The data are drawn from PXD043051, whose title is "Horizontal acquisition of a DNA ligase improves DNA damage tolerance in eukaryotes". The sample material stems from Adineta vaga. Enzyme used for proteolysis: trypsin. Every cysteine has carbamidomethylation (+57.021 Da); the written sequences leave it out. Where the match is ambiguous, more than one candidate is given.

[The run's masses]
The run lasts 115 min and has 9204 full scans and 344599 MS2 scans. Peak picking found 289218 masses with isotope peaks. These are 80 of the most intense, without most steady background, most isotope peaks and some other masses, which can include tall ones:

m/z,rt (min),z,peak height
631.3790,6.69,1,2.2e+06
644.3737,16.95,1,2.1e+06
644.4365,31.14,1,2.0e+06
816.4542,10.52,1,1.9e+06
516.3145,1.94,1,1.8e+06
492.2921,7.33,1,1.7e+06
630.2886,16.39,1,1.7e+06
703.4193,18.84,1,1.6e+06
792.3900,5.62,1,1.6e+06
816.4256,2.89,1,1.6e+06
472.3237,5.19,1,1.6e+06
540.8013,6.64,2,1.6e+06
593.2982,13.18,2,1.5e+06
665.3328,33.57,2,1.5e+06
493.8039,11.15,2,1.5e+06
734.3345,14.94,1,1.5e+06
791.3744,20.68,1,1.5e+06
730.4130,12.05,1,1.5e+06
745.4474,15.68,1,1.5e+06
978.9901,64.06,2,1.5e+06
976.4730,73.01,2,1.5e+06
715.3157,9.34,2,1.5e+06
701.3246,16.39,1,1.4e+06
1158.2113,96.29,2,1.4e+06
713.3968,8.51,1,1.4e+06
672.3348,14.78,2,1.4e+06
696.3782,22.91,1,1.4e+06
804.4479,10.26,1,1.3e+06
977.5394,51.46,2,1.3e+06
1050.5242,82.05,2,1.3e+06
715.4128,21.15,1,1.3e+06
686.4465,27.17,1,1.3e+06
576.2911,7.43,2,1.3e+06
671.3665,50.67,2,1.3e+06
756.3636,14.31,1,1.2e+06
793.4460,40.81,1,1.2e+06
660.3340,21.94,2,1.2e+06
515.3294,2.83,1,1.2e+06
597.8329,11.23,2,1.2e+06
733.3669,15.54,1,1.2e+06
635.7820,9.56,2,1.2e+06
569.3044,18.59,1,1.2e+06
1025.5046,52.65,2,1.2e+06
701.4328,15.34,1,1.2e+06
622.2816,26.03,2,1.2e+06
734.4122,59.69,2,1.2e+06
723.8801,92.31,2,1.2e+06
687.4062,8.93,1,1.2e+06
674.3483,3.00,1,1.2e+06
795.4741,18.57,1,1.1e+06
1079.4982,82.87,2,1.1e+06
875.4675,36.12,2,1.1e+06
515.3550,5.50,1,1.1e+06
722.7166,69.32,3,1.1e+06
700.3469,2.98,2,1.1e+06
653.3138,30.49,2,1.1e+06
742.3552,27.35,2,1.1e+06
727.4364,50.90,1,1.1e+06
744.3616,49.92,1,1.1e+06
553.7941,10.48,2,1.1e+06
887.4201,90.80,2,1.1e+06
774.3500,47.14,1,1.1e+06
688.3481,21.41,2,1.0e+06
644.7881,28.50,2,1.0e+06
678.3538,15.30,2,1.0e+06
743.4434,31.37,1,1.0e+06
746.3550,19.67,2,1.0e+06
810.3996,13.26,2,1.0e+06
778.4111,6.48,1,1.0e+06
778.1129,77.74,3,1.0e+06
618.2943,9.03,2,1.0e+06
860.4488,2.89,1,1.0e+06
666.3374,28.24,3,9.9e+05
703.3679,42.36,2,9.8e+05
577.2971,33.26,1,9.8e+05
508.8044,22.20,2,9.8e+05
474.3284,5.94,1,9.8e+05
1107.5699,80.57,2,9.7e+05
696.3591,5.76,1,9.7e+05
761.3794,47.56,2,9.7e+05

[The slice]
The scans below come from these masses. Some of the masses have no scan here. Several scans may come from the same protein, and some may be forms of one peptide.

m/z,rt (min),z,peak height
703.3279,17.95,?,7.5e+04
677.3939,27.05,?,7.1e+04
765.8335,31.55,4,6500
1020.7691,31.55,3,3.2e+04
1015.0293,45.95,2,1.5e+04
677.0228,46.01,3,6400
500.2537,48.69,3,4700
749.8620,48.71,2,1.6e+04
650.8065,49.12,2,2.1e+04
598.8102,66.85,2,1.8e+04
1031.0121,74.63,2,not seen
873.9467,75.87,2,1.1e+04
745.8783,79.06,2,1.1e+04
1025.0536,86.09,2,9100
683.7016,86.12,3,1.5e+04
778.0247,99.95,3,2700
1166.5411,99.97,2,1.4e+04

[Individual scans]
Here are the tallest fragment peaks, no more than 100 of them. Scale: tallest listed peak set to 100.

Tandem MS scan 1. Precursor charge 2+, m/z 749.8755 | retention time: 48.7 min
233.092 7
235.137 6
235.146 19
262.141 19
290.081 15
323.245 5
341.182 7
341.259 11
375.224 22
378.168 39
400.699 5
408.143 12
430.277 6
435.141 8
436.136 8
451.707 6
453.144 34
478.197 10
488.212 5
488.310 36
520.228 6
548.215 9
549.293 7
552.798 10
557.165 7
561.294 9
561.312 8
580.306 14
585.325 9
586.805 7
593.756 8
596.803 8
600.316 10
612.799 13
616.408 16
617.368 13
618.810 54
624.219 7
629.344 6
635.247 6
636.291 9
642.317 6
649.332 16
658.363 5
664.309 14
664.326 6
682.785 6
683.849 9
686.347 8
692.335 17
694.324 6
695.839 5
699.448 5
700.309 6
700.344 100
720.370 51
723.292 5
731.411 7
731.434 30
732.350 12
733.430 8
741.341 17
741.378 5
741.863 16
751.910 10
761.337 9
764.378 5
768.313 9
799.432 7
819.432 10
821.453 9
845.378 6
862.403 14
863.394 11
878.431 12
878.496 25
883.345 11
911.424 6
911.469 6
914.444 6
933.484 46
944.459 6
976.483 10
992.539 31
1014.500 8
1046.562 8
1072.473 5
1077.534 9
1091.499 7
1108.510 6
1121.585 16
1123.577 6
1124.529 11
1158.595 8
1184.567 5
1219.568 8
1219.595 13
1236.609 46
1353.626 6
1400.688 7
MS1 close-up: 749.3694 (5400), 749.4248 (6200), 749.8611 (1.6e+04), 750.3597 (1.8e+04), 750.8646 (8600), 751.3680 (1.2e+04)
Peptide: VYDENFDKLIDK (prob. 99%)
Source protein: a variant or close relative of Thioredoxin domain-containing protein (XAT740_LOCUS13556, A0A814HBE1, Adineta ricciae)
Matched peaks: 235.146 -> a2, 262.141 -> y2, 375.224 -> y3, 378.168 -> b3, 408.143 -> internal YDE, 488.310 -> y4, 561.294 -> y9++, 616.408 -> y5, 618.810 -> y10++, 700.344 -> y11++, 731.434 -> y6, 768.313 -> b6, 878.496 -> y7, 883.345 -> b7, 992.539 -> y8, 1121.585 -> y9, 1124.529 -> b9, 1219.595 -> b10-H2O, 1236.609 -> y10

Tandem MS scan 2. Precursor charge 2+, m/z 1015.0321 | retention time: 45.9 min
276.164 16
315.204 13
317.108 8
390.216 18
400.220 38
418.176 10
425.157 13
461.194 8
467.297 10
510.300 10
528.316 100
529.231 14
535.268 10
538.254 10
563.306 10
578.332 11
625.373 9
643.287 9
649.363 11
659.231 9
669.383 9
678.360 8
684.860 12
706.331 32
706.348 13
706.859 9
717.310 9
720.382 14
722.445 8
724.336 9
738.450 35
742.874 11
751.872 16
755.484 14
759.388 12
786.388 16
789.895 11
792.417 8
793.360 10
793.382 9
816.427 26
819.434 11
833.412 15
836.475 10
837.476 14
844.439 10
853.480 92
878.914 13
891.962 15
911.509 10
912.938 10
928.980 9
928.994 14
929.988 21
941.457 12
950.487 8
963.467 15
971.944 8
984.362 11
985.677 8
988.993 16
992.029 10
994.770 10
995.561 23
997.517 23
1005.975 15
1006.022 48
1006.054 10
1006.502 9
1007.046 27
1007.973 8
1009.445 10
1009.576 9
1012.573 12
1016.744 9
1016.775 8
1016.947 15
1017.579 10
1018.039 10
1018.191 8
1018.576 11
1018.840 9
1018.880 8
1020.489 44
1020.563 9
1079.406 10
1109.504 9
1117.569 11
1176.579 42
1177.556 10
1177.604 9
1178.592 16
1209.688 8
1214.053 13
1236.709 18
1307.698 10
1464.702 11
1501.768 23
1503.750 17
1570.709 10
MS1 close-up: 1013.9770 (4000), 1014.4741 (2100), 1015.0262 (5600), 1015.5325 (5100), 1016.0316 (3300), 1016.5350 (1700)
Peptide: ATGLGKPLDGVGGLSGGGCVTR (prob. 99%)
Source protein: galactosylceramidase (B3G4G4, Adineta vaga)
Matched peaks: 276.164 -> y2, 400.220 -> b5, 418.176 -> internal GCVT, 510.300 -> b6-H2O, 528.316 -> b6, 535.268 -> y4, 625.373 -> b7, 706.331 -> y7, 738.450 -> b8, 742.874 -> y16-NH3++, 793.360 -> y8, 853.480 -> b9, 891.962 -> y19-NH3++, 928.980 -> y20++, 963.467 -> y10, 1006.022 -> parent-H2O++, 1006.502 -> parent-NH3++, 1009.576 -> b11, 1020.489 -> y11, 1176.579 -> y13, 1236.709 -> b14, 1501.768 -> y16

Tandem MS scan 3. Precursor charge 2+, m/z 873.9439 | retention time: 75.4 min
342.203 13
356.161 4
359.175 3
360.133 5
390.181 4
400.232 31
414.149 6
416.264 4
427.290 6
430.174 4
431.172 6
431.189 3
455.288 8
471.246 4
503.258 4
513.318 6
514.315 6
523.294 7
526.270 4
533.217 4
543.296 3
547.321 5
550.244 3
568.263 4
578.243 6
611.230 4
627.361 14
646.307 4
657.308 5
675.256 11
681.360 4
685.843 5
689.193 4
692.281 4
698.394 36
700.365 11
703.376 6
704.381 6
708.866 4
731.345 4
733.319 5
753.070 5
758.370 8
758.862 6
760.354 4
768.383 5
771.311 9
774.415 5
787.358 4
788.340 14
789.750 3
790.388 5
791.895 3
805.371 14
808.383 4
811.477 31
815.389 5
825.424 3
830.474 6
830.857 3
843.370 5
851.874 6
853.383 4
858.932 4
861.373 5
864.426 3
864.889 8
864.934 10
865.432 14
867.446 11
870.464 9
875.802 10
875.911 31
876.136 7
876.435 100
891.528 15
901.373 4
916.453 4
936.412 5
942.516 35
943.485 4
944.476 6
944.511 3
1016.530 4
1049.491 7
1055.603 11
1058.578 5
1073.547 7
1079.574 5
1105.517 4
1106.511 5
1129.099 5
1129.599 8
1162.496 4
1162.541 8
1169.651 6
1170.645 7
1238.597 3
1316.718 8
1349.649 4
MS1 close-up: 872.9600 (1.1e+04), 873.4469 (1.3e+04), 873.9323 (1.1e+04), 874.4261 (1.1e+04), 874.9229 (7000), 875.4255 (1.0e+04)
Peptide: MGNGAFNLMIANLPQR (prob. 99%)
Source protein: Uncharacterized protein (EDS130_LOCUS3892, A0A813RGI3, Adineta ricciae)
Matched peaks: 359.175 -> internal NLM, 360.133 -> b4, 390.181 -> internal NGAF, 400.232 -> y3, 414.149 -> b5-NH3, 431.172 -> b5, 513.318 -> y4, 550.244 -> a6, 578.243 -> b6, 627.361 -> y5, 675.256 -> b7-NH3, 681.360 -> y6-NH3, 692.281 -> b7, 698.394 -> y6, 787.358 -> b8-H2O, 788.340 -> b8-NH3, 805.371 -> b8, 811.477 -> y7, 864.934 -> parent-H2O++, 865.432 -> parent-NH3++, 936.412 -> b9, 942.516 -> y8, 1049.491 -> b10, 1055.603 -> y9, 1169.651 -> y10, 1170.645 -> y10 isotope, 1316.718 -> y11

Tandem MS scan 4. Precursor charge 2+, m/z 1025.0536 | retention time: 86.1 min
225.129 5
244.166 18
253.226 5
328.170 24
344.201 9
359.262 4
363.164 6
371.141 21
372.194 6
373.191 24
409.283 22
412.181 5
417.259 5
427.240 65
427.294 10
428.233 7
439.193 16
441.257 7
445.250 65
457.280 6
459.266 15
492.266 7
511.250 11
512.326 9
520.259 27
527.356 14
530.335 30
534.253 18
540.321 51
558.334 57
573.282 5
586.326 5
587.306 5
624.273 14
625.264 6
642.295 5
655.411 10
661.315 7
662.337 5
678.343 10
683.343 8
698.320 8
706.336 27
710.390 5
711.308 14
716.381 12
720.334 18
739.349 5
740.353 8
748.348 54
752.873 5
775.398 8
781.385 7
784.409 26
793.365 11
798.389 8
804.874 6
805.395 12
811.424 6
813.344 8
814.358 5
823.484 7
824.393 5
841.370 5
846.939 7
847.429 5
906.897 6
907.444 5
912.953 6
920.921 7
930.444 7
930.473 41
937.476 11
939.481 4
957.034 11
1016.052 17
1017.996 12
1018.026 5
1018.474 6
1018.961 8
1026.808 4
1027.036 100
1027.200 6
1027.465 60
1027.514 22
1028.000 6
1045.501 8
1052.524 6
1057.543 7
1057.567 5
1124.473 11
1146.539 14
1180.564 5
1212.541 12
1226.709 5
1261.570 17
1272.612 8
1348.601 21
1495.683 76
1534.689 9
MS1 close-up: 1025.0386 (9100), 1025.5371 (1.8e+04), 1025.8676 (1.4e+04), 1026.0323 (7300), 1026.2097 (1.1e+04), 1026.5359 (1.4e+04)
Peptide: HSVDGQSLLNELTQLGLPK (prob. 90%)
Source protein: Thioredoxin domain-containing protein (XAT740_LOCUS13556, A0A814HBE1, Adineta ricciae)
Matched peaks: 244.166 -> y2, 439.193 -> b4, 527.356 -> y5, 624.273 -> b6, 655.411 -> y6, 711.308 -> b7, 752.873 -> b14-H2O++, 824.393 -> b8, 846.939 -> b16++, 937.476 -> b9, 1016.052 -> parent-H2O++, 1180.564 -> b11

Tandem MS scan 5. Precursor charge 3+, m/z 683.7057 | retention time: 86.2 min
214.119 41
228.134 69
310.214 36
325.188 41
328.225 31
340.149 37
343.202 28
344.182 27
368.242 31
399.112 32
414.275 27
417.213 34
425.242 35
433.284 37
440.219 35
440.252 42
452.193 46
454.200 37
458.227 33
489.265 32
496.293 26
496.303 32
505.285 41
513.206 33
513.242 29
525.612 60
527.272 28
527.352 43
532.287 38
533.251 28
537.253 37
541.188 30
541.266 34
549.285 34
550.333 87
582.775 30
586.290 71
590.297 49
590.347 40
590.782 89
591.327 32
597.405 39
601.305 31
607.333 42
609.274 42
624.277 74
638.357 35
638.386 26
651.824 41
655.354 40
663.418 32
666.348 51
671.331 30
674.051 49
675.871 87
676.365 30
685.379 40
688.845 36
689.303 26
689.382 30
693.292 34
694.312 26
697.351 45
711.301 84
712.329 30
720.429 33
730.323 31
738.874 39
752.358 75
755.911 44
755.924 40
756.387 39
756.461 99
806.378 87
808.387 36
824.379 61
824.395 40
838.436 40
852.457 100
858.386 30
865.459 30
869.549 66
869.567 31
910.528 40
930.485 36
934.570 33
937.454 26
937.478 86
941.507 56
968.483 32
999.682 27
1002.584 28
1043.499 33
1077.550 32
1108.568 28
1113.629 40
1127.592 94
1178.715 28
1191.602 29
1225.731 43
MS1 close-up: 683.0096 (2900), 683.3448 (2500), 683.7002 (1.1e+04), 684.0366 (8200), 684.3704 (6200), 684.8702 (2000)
The same neutral mass as scan 4, at another charge and at about the same time. The peaks in common include scan 4's b6, b7, b8, b9 and y5.
Peptide: HSVDGQSLLNELTQLGLPK (prob. 90%)
Source protein: Thioredoxin domain-containing protein (XAT740_LOCUS13556, A0A814HBE1, Adineta ricciae)
Matched peaks: 414.275 -> y4, 527.352 -> y5, 590.782 -> b11++, 624.277 -> b6, 638.386 -> y6-NH3, 688.845 -> b13-H2O++, 693.292 -> b7-H2O, 711.301 -> b7, 756.461 -> y7, 806.378 -> b8-H2O, 824.395 -> b8, 869.549 -> y8, 937.478 -> b9, 1225.731 -> y11

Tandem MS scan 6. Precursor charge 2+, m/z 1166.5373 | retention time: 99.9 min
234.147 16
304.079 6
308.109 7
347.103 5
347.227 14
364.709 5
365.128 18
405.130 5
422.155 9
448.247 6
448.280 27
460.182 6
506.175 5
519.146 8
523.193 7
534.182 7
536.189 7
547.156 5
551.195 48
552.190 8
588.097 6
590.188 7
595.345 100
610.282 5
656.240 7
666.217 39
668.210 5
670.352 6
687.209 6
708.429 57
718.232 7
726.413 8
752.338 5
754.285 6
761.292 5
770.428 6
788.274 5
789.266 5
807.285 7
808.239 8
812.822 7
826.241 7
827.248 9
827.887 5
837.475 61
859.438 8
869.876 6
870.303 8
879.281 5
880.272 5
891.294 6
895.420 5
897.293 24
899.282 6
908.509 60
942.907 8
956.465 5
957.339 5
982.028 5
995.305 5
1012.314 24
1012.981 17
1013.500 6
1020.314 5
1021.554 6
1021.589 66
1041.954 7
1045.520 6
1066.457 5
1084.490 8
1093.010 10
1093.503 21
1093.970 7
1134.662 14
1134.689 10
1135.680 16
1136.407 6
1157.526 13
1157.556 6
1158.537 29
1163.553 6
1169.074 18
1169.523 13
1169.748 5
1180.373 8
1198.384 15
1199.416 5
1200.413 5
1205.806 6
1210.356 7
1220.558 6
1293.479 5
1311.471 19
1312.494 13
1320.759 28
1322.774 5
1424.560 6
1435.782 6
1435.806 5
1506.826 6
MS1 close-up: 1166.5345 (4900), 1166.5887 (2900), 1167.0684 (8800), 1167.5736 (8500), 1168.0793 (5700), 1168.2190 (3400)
Peptide: FCGGEDCADWLLAEIFTLSK (prob. 50%) / FCGGEDCADWILAEIFTLSK (prob. 50%)
The I/L forms fit the peaks equally well.
Source protein: Thioredoxin domain-containing protein (XAT740_LOCUS13556, A0A814HBE1, Adineta ricciae)
Matched peaks for the leading candidate: 234.147 -> y2, 308.109 -> b2, 347.103 -> internal DCA, 347.227 -> y3, 365.128 -> b3, 422.155 -> b4, 448.280 -> y4, 551.195 -> b5, 595.345 -> y5, 666.217 -> b6, 708.429 -> y6, 808.239 -> b7-H2O, 826.241 -> b7, 837.475 -> y7, 879.281 -> b8-H2O, 897.293 -> b8, 908.509 -> y8, 1012.314 -> b9, 1012.981 -> y18++, 1021.589 -> y9, 1084.490 -> y19-NH3++, 1093.010 -> y19++, 1093.503 -> y19++ isotope, 1134.689 -> y10, 1157.526 -> parent-H2O++, 1180.373 -> b10-H2O, 1198.384 -> b10, 1293.479 -> b11-H2O, 1311.471 -> b11, 1320.759 -> y11, 1424.560 -> b12, 1435.782 -> y12, 1506.826 -> y13

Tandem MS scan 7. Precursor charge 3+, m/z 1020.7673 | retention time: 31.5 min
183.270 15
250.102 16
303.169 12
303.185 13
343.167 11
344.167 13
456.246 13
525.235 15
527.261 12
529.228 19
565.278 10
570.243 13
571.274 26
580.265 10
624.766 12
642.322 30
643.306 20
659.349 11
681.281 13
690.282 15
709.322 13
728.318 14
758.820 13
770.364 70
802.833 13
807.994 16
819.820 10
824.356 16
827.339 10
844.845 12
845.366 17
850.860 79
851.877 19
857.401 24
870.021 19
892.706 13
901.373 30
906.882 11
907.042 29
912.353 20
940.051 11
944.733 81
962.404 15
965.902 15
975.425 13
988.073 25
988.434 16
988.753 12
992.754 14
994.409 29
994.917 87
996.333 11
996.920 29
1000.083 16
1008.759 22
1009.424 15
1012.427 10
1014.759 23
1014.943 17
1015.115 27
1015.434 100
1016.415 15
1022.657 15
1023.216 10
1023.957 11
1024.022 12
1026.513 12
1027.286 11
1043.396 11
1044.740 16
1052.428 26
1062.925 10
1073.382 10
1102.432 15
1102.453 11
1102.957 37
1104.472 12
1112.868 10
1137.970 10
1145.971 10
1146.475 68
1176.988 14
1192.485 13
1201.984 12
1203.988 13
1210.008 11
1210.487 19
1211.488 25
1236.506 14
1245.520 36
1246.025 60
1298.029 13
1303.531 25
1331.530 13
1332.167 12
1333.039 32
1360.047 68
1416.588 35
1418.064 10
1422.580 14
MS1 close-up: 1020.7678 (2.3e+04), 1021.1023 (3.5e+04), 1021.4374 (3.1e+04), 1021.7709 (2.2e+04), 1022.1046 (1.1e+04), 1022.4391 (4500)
Peptide: VEIGGDAQSTDGTEPSHMHTADDENYQR (prob. 99%)
Source protein: galactosylceramidase (B3G4G4, Adineta vaga)
Matched peaks: 456.246 -> b5, 571.274 -> b6, 624.766 -> y10++, 642.322 -> b7, 681.281 -> y11-H2O++, 690.282 -> y11++, 709.322 -> y5, 758.820 -> y12++, 770.364 -> b8, 824.356 -> y6, 850.860 -> y14++, 857.401 -> b9, 906.882 -> b18++, 907.042 -> y25+++, 944.733 -> y26+++, 965.902 -> y16++, 975.425 -> b19++, 994.409 -> y17++, 1014.759 -> parent-H2O+++, 1043.396 -> y18-NH3++, 1102.453 -> y19++, 1145.971 -> y20++, 1210.008 -> y21++, 1236.506 -> y22-H2O++, 1245.520 -> y22++, 1246.025 -> y22++ isotope, 1298.029 -> b25++, 1331.530 -> y24++, 1360.047 -> y25++, 1416.588 -> y26++

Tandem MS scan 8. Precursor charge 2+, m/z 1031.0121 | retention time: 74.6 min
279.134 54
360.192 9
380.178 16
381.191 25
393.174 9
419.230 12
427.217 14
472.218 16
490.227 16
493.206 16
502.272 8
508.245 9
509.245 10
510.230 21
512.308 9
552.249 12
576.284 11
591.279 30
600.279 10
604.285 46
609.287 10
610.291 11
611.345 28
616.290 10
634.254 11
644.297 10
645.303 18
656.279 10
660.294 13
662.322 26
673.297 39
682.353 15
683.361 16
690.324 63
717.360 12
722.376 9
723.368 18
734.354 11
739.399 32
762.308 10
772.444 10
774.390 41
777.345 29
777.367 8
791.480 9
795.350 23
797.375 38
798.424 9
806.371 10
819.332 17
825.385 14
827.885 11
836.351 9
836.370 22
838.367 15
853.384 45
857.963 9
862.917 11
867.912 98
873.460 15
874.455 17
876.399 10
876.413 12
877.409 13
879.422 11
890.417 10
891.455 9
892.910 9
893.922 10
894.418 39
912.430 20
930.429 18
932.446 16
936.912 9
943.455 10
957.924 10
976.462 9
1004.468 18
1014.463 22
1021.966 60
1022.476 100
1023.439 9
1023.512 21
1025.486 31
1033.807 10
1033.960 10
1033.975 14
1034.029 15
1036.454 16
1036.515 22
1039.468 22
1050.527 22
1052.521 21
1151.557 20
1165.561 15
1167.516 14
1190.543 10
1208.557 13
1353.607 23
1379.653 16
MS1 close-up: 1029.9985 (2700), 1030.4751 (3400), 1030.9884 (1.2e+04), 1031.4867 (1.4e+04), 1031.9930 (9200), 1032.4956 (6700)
Peptide: KYYNLDIDYVGIWNER (prob. 99%)
Source protein: galactosylceramidase (B3G4G4, Adineta vaga)
Matched peaks: 552.249 -> b4-NH3, 576.284 -> y9++, 604.285 -> y4, 682.353 -> b5, 690.324 -> y11++, 717.360 -> y5, 774.390 -> y6, 797.375 -> b6, 873.460 -> y7, 876.413 -> y14-H2O++, 879.422 -> b14++, 1022.476 -> parent-NH3++, 1025.486 -> b8, 1036.515 -> y8, 1151.557 -> y9, 1379.653 -> y11

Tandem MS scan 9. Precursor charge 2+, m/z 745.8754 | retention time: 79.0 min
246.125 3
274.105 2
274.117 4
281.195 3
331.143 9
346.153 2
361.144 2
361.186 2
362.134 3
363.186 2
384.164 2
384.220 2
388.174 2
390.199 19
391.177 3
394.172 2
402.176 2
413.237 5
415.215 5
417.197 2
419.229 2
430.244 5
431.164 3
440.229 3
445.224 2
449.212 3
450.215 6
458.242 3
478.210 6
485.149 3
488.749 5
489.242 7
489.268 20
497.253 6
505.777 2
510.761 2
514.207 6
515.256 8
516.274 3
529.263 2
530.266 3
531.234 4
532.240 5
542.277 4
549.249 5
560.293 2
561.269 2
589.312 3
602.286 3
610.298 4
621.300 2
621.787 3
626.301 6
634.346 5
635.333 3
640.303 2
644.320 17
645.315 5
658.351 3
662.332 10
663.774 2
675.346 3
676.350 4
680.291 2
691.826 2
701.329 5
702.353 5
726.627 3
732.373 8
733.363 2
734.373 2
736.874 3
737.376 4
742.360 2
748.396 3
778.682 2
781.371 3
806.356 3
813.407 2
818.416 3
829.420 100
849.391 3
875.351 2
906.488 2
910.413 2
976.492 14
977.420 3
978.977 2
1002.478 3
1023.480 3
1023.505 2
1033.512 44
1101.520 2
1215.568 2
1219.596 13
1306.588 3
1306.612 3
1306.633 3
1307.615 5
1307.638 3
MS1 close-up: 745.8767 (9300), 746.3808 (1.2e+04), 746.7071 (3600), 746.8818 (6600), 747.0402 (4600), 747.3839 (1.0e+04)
Peptide: ALSWGFPGWVGEGK (prob. 99%)
Source protein: galactosylceramidase (B3G4G4, Adineta vaga)
Matched peaks: 246.125 -> internal SW-CO, 274.117 -> internal SW, 331.143 -> internal SWG, 390.199 -> y4, 391.177 -> internal WGF, 415.215 -> y8++, 430.244 -> a4, 440.229 -> b4-H2O, 458.242 -> b4, 478.210 -> internal SWGF, 488.749 -> y9++, 489.268 -> y5, 497.253 -> b5-H2O, 515.256 -> b5, 610.298 -> y11++, 644.320 -> b6-H2O, 662.332 -> b6, 675.346 -> y6, 732.373 -> y7, 736.874 -> parent-H2O++, 737.376 -> parent-H2O++ isotope, 829.420 -> y8, 976.492 -> y9, 1002.478 -> b9, 1033.512 -> y10, 1219.596 -> y11, 1306.612 -> y12

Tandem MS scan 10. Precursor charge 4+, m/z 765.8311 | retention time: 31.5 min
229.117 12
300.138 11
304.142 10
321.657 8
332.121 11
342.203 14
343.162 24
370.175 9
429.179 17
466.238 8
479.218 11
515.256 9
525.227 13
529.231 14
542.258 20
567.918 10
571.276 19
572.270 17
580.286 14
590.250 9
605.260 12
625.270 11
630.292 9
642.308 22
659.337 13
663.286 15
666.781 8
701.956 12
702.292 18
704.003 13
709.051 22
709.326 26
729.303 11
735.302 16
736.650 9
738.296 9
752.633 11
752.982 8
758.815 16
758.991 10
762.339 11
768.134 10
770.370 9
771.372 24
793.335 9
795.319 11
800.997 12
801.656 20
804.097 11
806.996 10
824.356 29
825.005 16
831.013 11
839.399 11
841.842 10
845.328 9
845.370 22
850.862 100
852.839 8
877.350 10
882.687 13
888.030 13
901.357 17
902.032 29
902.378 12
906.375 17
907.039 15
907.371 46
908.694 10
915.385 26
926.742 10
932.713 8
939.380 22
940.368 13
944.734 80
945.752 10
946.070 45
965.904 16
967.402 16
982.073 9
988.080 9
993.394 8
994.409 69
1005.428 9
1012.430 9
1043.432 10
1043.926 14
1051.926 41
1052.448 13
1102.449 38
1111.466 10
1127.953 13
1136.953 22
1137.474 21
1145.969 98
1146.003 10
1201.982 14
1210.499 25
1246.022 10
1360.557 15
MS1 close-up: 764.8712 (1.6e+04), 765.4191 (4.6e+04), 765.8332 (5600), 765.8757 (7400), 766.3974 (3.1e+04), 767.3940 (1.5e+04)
The same neutral mass as scan 7, at another charge and at about the same time. Recurring here: that scan's y12++, y14++, y16++, y17++, y19++, y20++, y25+++ and y26+++.
Peptide: VEIGGDAQSTDGTEPSHMHTADDENYQR (prob. 99%)
Source protein: galactosylceramidase (B3G4G4, Adineta vaga)
Matched peaks: 229.117 -> b2, 342.203 -> b3, 343.162 -> internal IGGD, 466.238 -> y3, 571.276 -> b6, 580.286 -> y4, 590.250 -> internal PSHMH, 642.308 -> b7, 663.286 -> y17+++, 709.326 -> y5, 735.302 -> y19+++, 758.815 -> y12++, 770.370 -> b8, 793.335 -> y13-H2O++, 806.996 -> y21+++, 824.356 -> y6, 839.399 -> b9-H2O, 841.842 -> y14-H2O++, 850.862 -> y14++, 888.030 -> y24+++, 906.375 -> y15-H2O++, 907.039 -> y25+++, 907.371 -> y25+++ isotope, 915.385 -> y15++, 939.380 -> y7, 944.734 -> y26+++, 965.904 -> y16++, 993.394 -> y8-NH3, 994.409 -> y17++, 1051.926 -> y18++, 1052.448 -> b21-H2O++, 1102.449 -> y19++, 1111.466 -> y9, 1136.953 -> y20-H2O++, 1145.969 -> y20++

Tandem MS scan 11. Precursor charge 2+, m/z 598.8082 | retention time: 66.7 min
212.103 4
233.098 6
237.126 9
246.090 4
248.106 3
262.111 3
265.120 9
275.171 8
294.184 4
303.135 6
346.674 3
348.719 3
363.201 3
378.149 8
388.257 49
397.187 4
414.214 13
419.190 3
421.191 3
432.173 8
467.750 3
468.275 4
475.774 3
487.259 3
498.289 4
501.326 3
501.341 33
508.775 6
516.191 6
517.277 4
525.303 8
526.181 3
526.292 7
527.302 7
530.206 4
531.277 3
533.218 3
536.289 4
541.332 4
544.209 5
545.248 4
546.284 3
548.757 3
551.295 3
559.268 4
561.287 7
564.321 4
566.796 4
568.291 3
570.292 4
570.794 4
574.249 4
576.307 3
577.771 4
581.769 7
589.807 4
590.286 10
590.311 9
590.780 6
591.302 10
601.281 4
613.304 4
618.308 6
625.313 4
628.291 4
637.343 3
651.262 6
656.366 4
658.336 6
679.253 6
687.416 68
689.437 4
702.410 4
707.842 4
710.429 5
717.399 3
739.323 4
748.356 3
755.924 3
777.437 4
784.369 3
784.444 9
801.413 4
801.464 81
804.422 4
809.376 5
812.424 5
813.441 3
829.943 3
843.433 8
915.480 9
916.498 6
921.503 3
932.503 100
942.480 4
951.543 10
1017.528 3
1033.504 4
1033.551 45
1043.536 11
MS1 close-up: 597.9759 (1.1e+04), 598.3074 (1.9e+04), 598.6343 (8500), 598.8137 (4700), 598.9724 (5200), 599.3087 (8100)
Peptide: YTMNWLLGAK (prob. 99%)
Source protein: galactosylceramidase (B3G4G4, Adineta vaga)
Matched peaks: 233.098 -> internal TM, 237.126 -> a2, 246.090 -> internal MN, 265.120 -> b2, 275.171 -> y3, 378.149 -> b3-H2O, 388.257 -> y4, 414.214 -> internal NWL, 432.173 -> internal MNW, 501.341 -> y5, 517.277 -> y9++, 527.302 -> internal NWLL, 533.218 -> internal TMNW, 589.807 -> parent-H2O++, 679.253 -> b5-NH3, 687.416 -> y6, 784.444 -> y7-NH3, 801.464 -> y7, 915.480 -> y8-NH3, 932.503 -> y8, 1033.551 -> y9

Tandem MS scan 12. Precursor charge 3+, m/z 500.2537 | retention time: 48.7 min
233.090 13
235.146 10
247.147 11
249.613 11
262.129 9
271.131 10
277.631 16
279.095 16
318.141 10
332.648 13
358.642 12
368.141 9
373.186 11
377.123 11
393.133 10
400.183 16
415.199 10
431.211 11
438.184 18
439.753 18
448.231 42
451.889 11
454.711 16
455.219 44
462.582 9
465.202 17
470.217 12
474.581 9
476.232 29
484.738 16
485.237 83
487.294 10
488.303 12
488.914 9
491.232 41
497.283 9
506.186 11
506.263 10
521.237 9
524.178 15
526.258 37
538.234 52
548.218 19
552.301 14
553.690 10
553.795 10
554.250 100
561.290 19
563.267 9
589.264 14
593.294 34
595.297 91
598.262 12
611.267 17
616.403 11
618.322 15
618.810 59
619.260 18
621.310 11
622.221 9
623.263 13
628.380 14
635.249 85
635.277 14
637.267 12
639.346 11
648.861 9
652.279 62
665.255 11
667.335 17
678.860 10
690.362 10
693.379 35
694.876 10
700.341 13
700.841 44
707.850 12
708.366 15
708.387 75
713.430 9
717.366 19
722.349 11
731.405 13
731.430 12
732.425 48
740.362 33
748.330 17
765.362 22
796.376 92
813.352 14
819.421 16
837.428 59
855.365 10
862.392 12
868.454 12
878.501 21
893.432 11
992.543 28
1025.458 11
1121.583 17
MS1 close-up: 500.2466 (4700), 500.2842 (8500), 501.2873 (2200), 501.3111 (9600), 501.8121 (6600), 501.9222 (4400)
The same neutral mass as scan 1, at another charge and at about the same time. Recurring here: that scan's y5, y6, y7, y8, y9, y9++, y10++ and y11++.
Peptide: VYDENFDKLIDK (prob. 99%)
Source protein: a variant or close relative of Thioredoxin domain-containing protein (XAT740_LOCUS13556, A0A814HBE1, Adineta ricciae)
Matched peaks: 235.146 -> a2, 439.753 -> y7++, 488.303 -> y4, 554.250 -> b9-NH3++, 561.290 -> y9++, 616.403 -> y5, 618.810 -> y10++, 700.341 -> y11++, 731.430 -> y6, 878.501 -> y7, 992.543 -> y8, 1121.583 -> y9

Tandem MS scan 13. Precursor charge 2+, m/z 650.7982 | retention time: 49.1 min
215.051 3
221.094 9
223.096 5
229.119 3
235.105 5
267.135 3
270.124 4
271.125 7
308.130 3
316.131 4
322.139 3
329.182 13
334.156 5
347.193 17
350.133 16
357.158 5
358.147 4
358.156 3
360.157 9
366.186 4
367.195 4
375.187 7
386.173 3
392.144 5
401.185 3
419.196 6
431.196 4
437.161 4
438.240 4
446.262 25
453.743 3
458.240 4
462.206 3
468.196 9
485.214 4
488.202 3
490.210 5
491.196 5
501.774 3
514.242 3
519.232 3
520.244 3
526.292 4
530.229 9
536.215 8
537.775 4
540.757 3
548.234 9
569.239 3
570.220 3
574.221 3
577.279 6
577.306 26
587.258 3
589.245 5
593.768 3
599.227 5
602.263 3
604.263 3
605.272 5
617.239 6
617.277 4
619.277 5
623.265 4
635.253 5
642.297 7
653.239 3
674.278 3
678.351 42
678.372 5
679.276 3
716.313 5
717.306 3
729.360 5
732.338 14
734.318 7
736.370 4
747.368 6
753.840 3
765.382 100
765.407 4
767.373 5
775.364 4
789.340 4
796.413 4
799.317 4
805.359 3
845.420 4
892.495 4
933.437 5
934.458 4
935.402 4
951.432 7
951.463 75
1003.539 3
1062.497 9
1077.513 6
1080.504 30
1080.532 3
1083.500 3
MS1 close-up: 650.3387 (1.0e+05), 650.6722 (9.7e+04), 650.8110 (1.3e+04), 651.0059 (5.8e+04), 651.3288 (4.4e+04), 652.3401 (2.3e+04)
Peptide: GYEWSTMVEAK (prob. 99%)
Source protein: galactosylceramidase (B3G4G4, Adineta vaga)
Matched peaks: 221.094 -> b2, 229.119 -> internal VE, 316.131 -> internal EW, 322.139 -> a3, 329.182 -> y3-H2O, 347.193 -> y3, 350.133 -> b3, 360.157 -> internal MVE, 419.196 -> internal STMV, 431.196 -> internal MVEA, 446.262 -> y4, 536.215 -> b4, 540.757 -> y9++, 577.306 -> y5, 678.351 -> y6, 747.368 -> y7-H2O, 765.382 -> y7, 951.463 -> y8, 1062.497 -> y9-H2O, 1080.504 -> y9

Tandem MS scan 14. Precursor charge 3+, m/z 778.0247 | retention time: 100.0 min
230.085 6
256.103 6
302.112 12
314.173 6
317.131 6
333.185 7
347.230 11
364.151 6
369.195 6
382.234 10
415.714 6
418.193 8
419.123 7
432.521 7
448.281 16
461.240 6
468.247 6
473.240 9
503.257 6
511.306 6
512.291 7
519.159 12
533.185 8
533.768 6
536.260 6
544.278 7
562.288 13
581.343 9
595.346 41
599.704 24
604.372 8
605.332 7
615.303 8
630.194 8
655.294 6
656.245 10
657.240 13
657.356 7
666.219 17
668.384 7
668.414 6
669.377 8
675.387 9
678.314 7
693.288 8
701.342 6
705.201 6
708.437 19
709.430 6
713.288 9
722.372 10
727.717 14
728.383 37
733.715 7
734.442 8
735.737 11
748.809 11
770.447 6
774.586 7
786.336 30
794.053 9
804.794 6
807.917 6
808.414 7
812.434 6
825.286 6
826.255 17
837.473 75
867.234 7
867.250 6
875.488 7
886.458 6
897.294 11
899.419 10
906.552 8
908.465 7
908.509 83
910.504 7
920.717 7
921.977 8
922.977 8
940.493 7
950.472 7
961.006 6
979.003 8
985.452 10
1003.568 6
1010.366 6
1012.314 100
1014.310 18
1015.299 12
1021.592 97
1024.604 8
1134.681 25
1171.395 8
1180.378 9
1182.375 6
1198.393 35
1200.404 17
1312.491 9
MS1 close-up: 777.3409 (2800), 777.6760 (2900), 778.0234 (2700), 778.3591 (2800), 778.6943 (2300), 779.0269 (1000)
Peptide: FCGGEDCADWLLAEIFTLSK (prob. 50%) / FCGGEDCADWILAEIFTLSK (prob. 50%)
The I/L forms fit the peaks equally well.
Source protein: Thioredoxin domain-containing protein (XAT740_LOCUS13556, A0A814HBE1, Adineta ricciae)
Matched peaks for the leading candidate: 302.112 -> internal DW, 314.173 -> internal LAE, 347.230 -> y3, 448.281 -> y4, 461.240 -> internal AEIF, 511.306 -> y9++, 533.185 -> b5-H2O, 595.346 -> y5, 666.219 -> b6, 708.437 -> y6, 826.255 -> b7, 837.473 -> y7, 897.294 -> b8, 908.509 -> y8, 1003.568 -> y9-H2O, 1012.314 -> b9, 1021.592 -> y9, 1134.681 -> y10, 1180.378 -> b10-H2O, 1198.393 -> b10

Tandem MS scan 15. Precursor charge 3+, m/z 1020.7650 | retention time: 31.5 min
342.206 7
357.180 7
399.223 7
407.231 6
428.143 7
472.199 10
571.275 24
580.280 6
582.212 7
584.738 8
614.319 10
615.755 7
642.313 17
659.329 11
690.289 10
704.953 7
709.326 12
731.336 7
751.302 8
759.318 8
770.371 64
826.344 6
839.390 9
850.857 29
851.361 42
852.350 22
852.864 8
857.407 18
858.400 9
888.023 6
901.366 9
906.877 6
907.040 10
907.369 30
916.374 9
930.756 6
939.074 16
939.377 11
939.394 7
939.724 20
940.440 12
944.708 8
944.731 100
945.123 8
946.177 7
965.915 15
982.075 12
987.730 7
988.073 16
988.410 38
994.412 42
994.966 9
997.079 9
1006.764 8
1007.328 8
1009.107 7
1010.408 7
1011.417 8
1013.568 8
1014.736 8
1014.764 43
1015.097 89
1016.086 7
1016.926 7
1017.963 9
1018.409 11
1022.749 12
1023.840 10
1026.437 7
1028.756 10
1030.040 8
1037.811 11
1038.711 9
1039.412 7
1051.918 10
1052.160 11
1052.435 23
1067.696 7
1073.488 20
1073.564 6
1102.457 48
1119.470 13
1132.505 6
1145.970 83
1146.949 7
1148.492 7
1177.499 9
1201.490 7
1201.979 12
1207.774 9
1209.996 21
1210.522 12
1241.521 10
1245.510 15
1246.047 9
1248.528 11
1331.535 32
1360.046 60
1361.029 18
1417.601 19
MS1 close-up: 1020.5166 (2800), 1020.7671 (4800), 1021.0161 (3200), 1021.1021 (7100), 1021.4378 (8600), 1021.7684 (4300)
Same precursor as scan 7 and at about the same time. The peaks in common include scan 7's y19++, y20++, y21++, y22++, y24++, y25++, y25+++ and y26+++.
Peptide: VEIGGDAQSTDGTEPSHMHTADDENYQR (prob. 99%)
Source protein: galactosylceramidase (B3G4G4, Adineta vaga)
Matched peaks: 342.206 -> b3, 399.223 -> b4, 571.275 -> b6, 580.280 -> y4, 615.755 -> y10-H2O++, 642.313 -> b7, 690.289 -> y11++, 709.326 -> y5, 770.371 -> b8, 839.390 -> b9-H2O, 850.857 -> y14++, 851.361 -> y14++ isotope, 857.407 -> b9, 906.877 -> b18++, 907.040 -> y25+++, 907.369 -> y25+++ isotope, 939.377 -> y7, 940.440 -> b10-H2O, 944.731 -> y26+++, 965.915 -> y16++, 994.412 -> y17++, 1010.408 -> y8, 1011.417 -> y8 isotope, 1014.764 -> parent-H2O+++, 1015.097 -> parent-NH3+++, 1016.926 -> b20-H2O++, 1051.918 -> y18++, 1052.435 -> b21-H2O++, 1073.488 -> b11, 1102.457 -> y19++, 1145.970 -> y20++, 1201.490 -> y21-NH3++, 1209.996 -> y21++, 1245.510 -> y22++, 1248.528 -> y10, 1331.535 -> y24++, 1360.046 -> y25++

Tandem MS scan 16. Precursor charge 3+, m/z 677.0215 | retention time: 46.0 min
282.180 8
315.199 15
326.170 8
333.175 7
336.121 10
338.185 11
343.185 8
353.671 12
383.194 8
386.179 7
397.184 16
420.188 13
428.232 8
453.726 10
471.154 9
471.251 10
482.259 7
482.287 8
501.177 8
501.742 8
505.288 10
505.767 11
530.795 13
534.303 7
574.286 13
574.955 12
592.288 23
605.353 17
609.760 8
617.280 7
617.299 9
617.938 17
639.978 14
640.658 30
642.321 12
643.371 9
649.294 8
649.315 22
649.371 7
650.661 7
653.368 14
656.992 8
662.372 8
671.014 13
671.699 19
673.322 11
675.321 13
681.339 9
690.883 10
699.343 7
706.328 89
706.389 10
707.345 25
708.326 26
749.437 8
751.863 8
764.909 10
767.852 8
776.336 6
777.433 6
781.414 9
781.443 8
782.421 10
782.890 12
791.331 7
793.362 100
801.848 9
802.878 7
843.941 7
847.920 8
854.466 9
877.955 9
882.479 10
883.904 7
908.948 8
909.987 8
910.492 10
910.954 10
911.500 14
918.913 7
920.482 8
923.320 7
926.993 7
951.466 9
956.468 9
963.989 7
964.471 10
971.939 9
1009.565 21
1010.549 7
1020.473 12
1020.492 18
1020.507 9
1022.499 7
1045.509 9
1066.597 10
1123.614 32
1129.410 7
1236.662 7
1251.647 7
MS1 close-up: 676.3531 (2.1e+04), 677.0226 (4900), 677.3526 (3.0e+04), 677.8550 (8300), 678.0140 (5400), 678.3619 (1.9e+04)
The same neutral mass as scan 2, in a different charge state and at about the same time. Shared peaks include scan 2's b11, y7, y8 and y11.
Peptide: ATGLGKPLDGVGGLSGGGCVTR (prob. 90%)
Source protein: galactosylceramidase (B3G4G4, Adineta vaga)
Matched peaks: 326.170 -> internal PLD, 353.671 -> y7++, 383.194 -> internal PLDG, 397.184 -> y8++, 453.726 -> y9++, 482.259 -> internal PLDGV, 501.742 -> y11-H2O++, 505.288 -> b11++, 574.286 -> y5-H2O, 592.288 -> y5, 649.315 -> y6, 653.368 -> b15-H2O++, 662.372 -> b15++, 671.014 -> parent-H2O+++, 690.883 -> b16++, 706.328 -> y7, 776.336 -> y8-NH3, 793.362 -> y8, 843.941 -> y18++, 910.492 -> b10, 920.482 -> y20-NH3++, 1009.565 -> b11, 1020.492 -> y11, 1066.597 -> b12, 1123.614 -> b13

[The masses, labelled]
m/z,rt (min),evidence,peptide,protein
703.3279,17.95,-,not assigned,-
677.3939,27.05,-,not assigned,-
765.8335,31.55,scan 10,VEIGGDAQSTDGTEPSHMHTADDENYQR,galactosylceramidase (B3G4G4)
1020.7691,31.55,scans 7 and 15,VEIGGDAQSTDGTEPSHMHTADDENYQR,galactosylceramidase (B3G4G4)
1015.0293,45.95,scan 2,ATGLGKPLDGVGGLSGGGCVTR,galactosylceramidase (B3G4G4)
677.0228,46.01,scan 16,ATGLGKPLDGVGGLSGGGCVTR,galactosylceramidase (B3G4G4)
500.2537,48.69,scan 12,VYDENFDKLIDK,a variant or close relative of Thioredoxin domain-containing protein (A0A814HBE1)
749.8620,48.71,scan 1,VYDENFDKLIDK,a variant or close relative of Thioredoxin domain-containing protein (A0A814HBE1)
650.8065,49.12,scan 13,GYEWSTMVEAK,galactosylceramidase (B3G4G4)
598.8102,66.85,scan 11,YTMNWLLGAK,galactosylceramidase (B3G4G4)
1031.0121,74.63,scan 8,KYYNLDIDYVGIWNER,galactosylceramidase (B3G4G4)
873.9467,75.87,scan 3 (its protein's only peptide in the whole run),MGNGAFNLMIANLPQR,Uncharacterized protein (A0A813RGI3) (rests on one peptide)
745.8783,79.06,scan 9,ALSWGFPGWVGEGK,galactosylceramidase (B3G4G4)
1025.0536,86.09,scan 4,HSVDGQSLLNELTQLGLPK,Thioredoxin domain-containing protein (A0A814HBE1)
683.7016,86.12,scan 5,HSVDGQSLLNELTQLGLPK,Thioredoxin domain-containing protein (A0A814HBE1)
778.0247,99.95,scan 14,FCGGEDCADWLLAEIFTLSK (I or L uncertain),Thioredoxin domain-containing protein (A0A814HBE1)
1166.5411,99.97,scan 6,FCGGEDCADWLLAEIFTLSK (I or L uncertain),Thioredoxin domain-containing protein (A0A814HBE1)

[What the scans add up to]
- Scans 1, 4, 5, 6, 12 and 14: 3 peptides of Thioredoxin domain-containing protein (XAT740_LOCUS13556, A0A814HBE1, Adineta ricciae) or of its close relatives.
- Scans 2, 7, 8, 9, 10, 11, 13, 15 and 16: 6 peptides of galactosylceramidase (B3G4G4, Adineta vaga). These scans cover residues 31-52, 83-121, 131-144 and 155-180 of its 658 residues.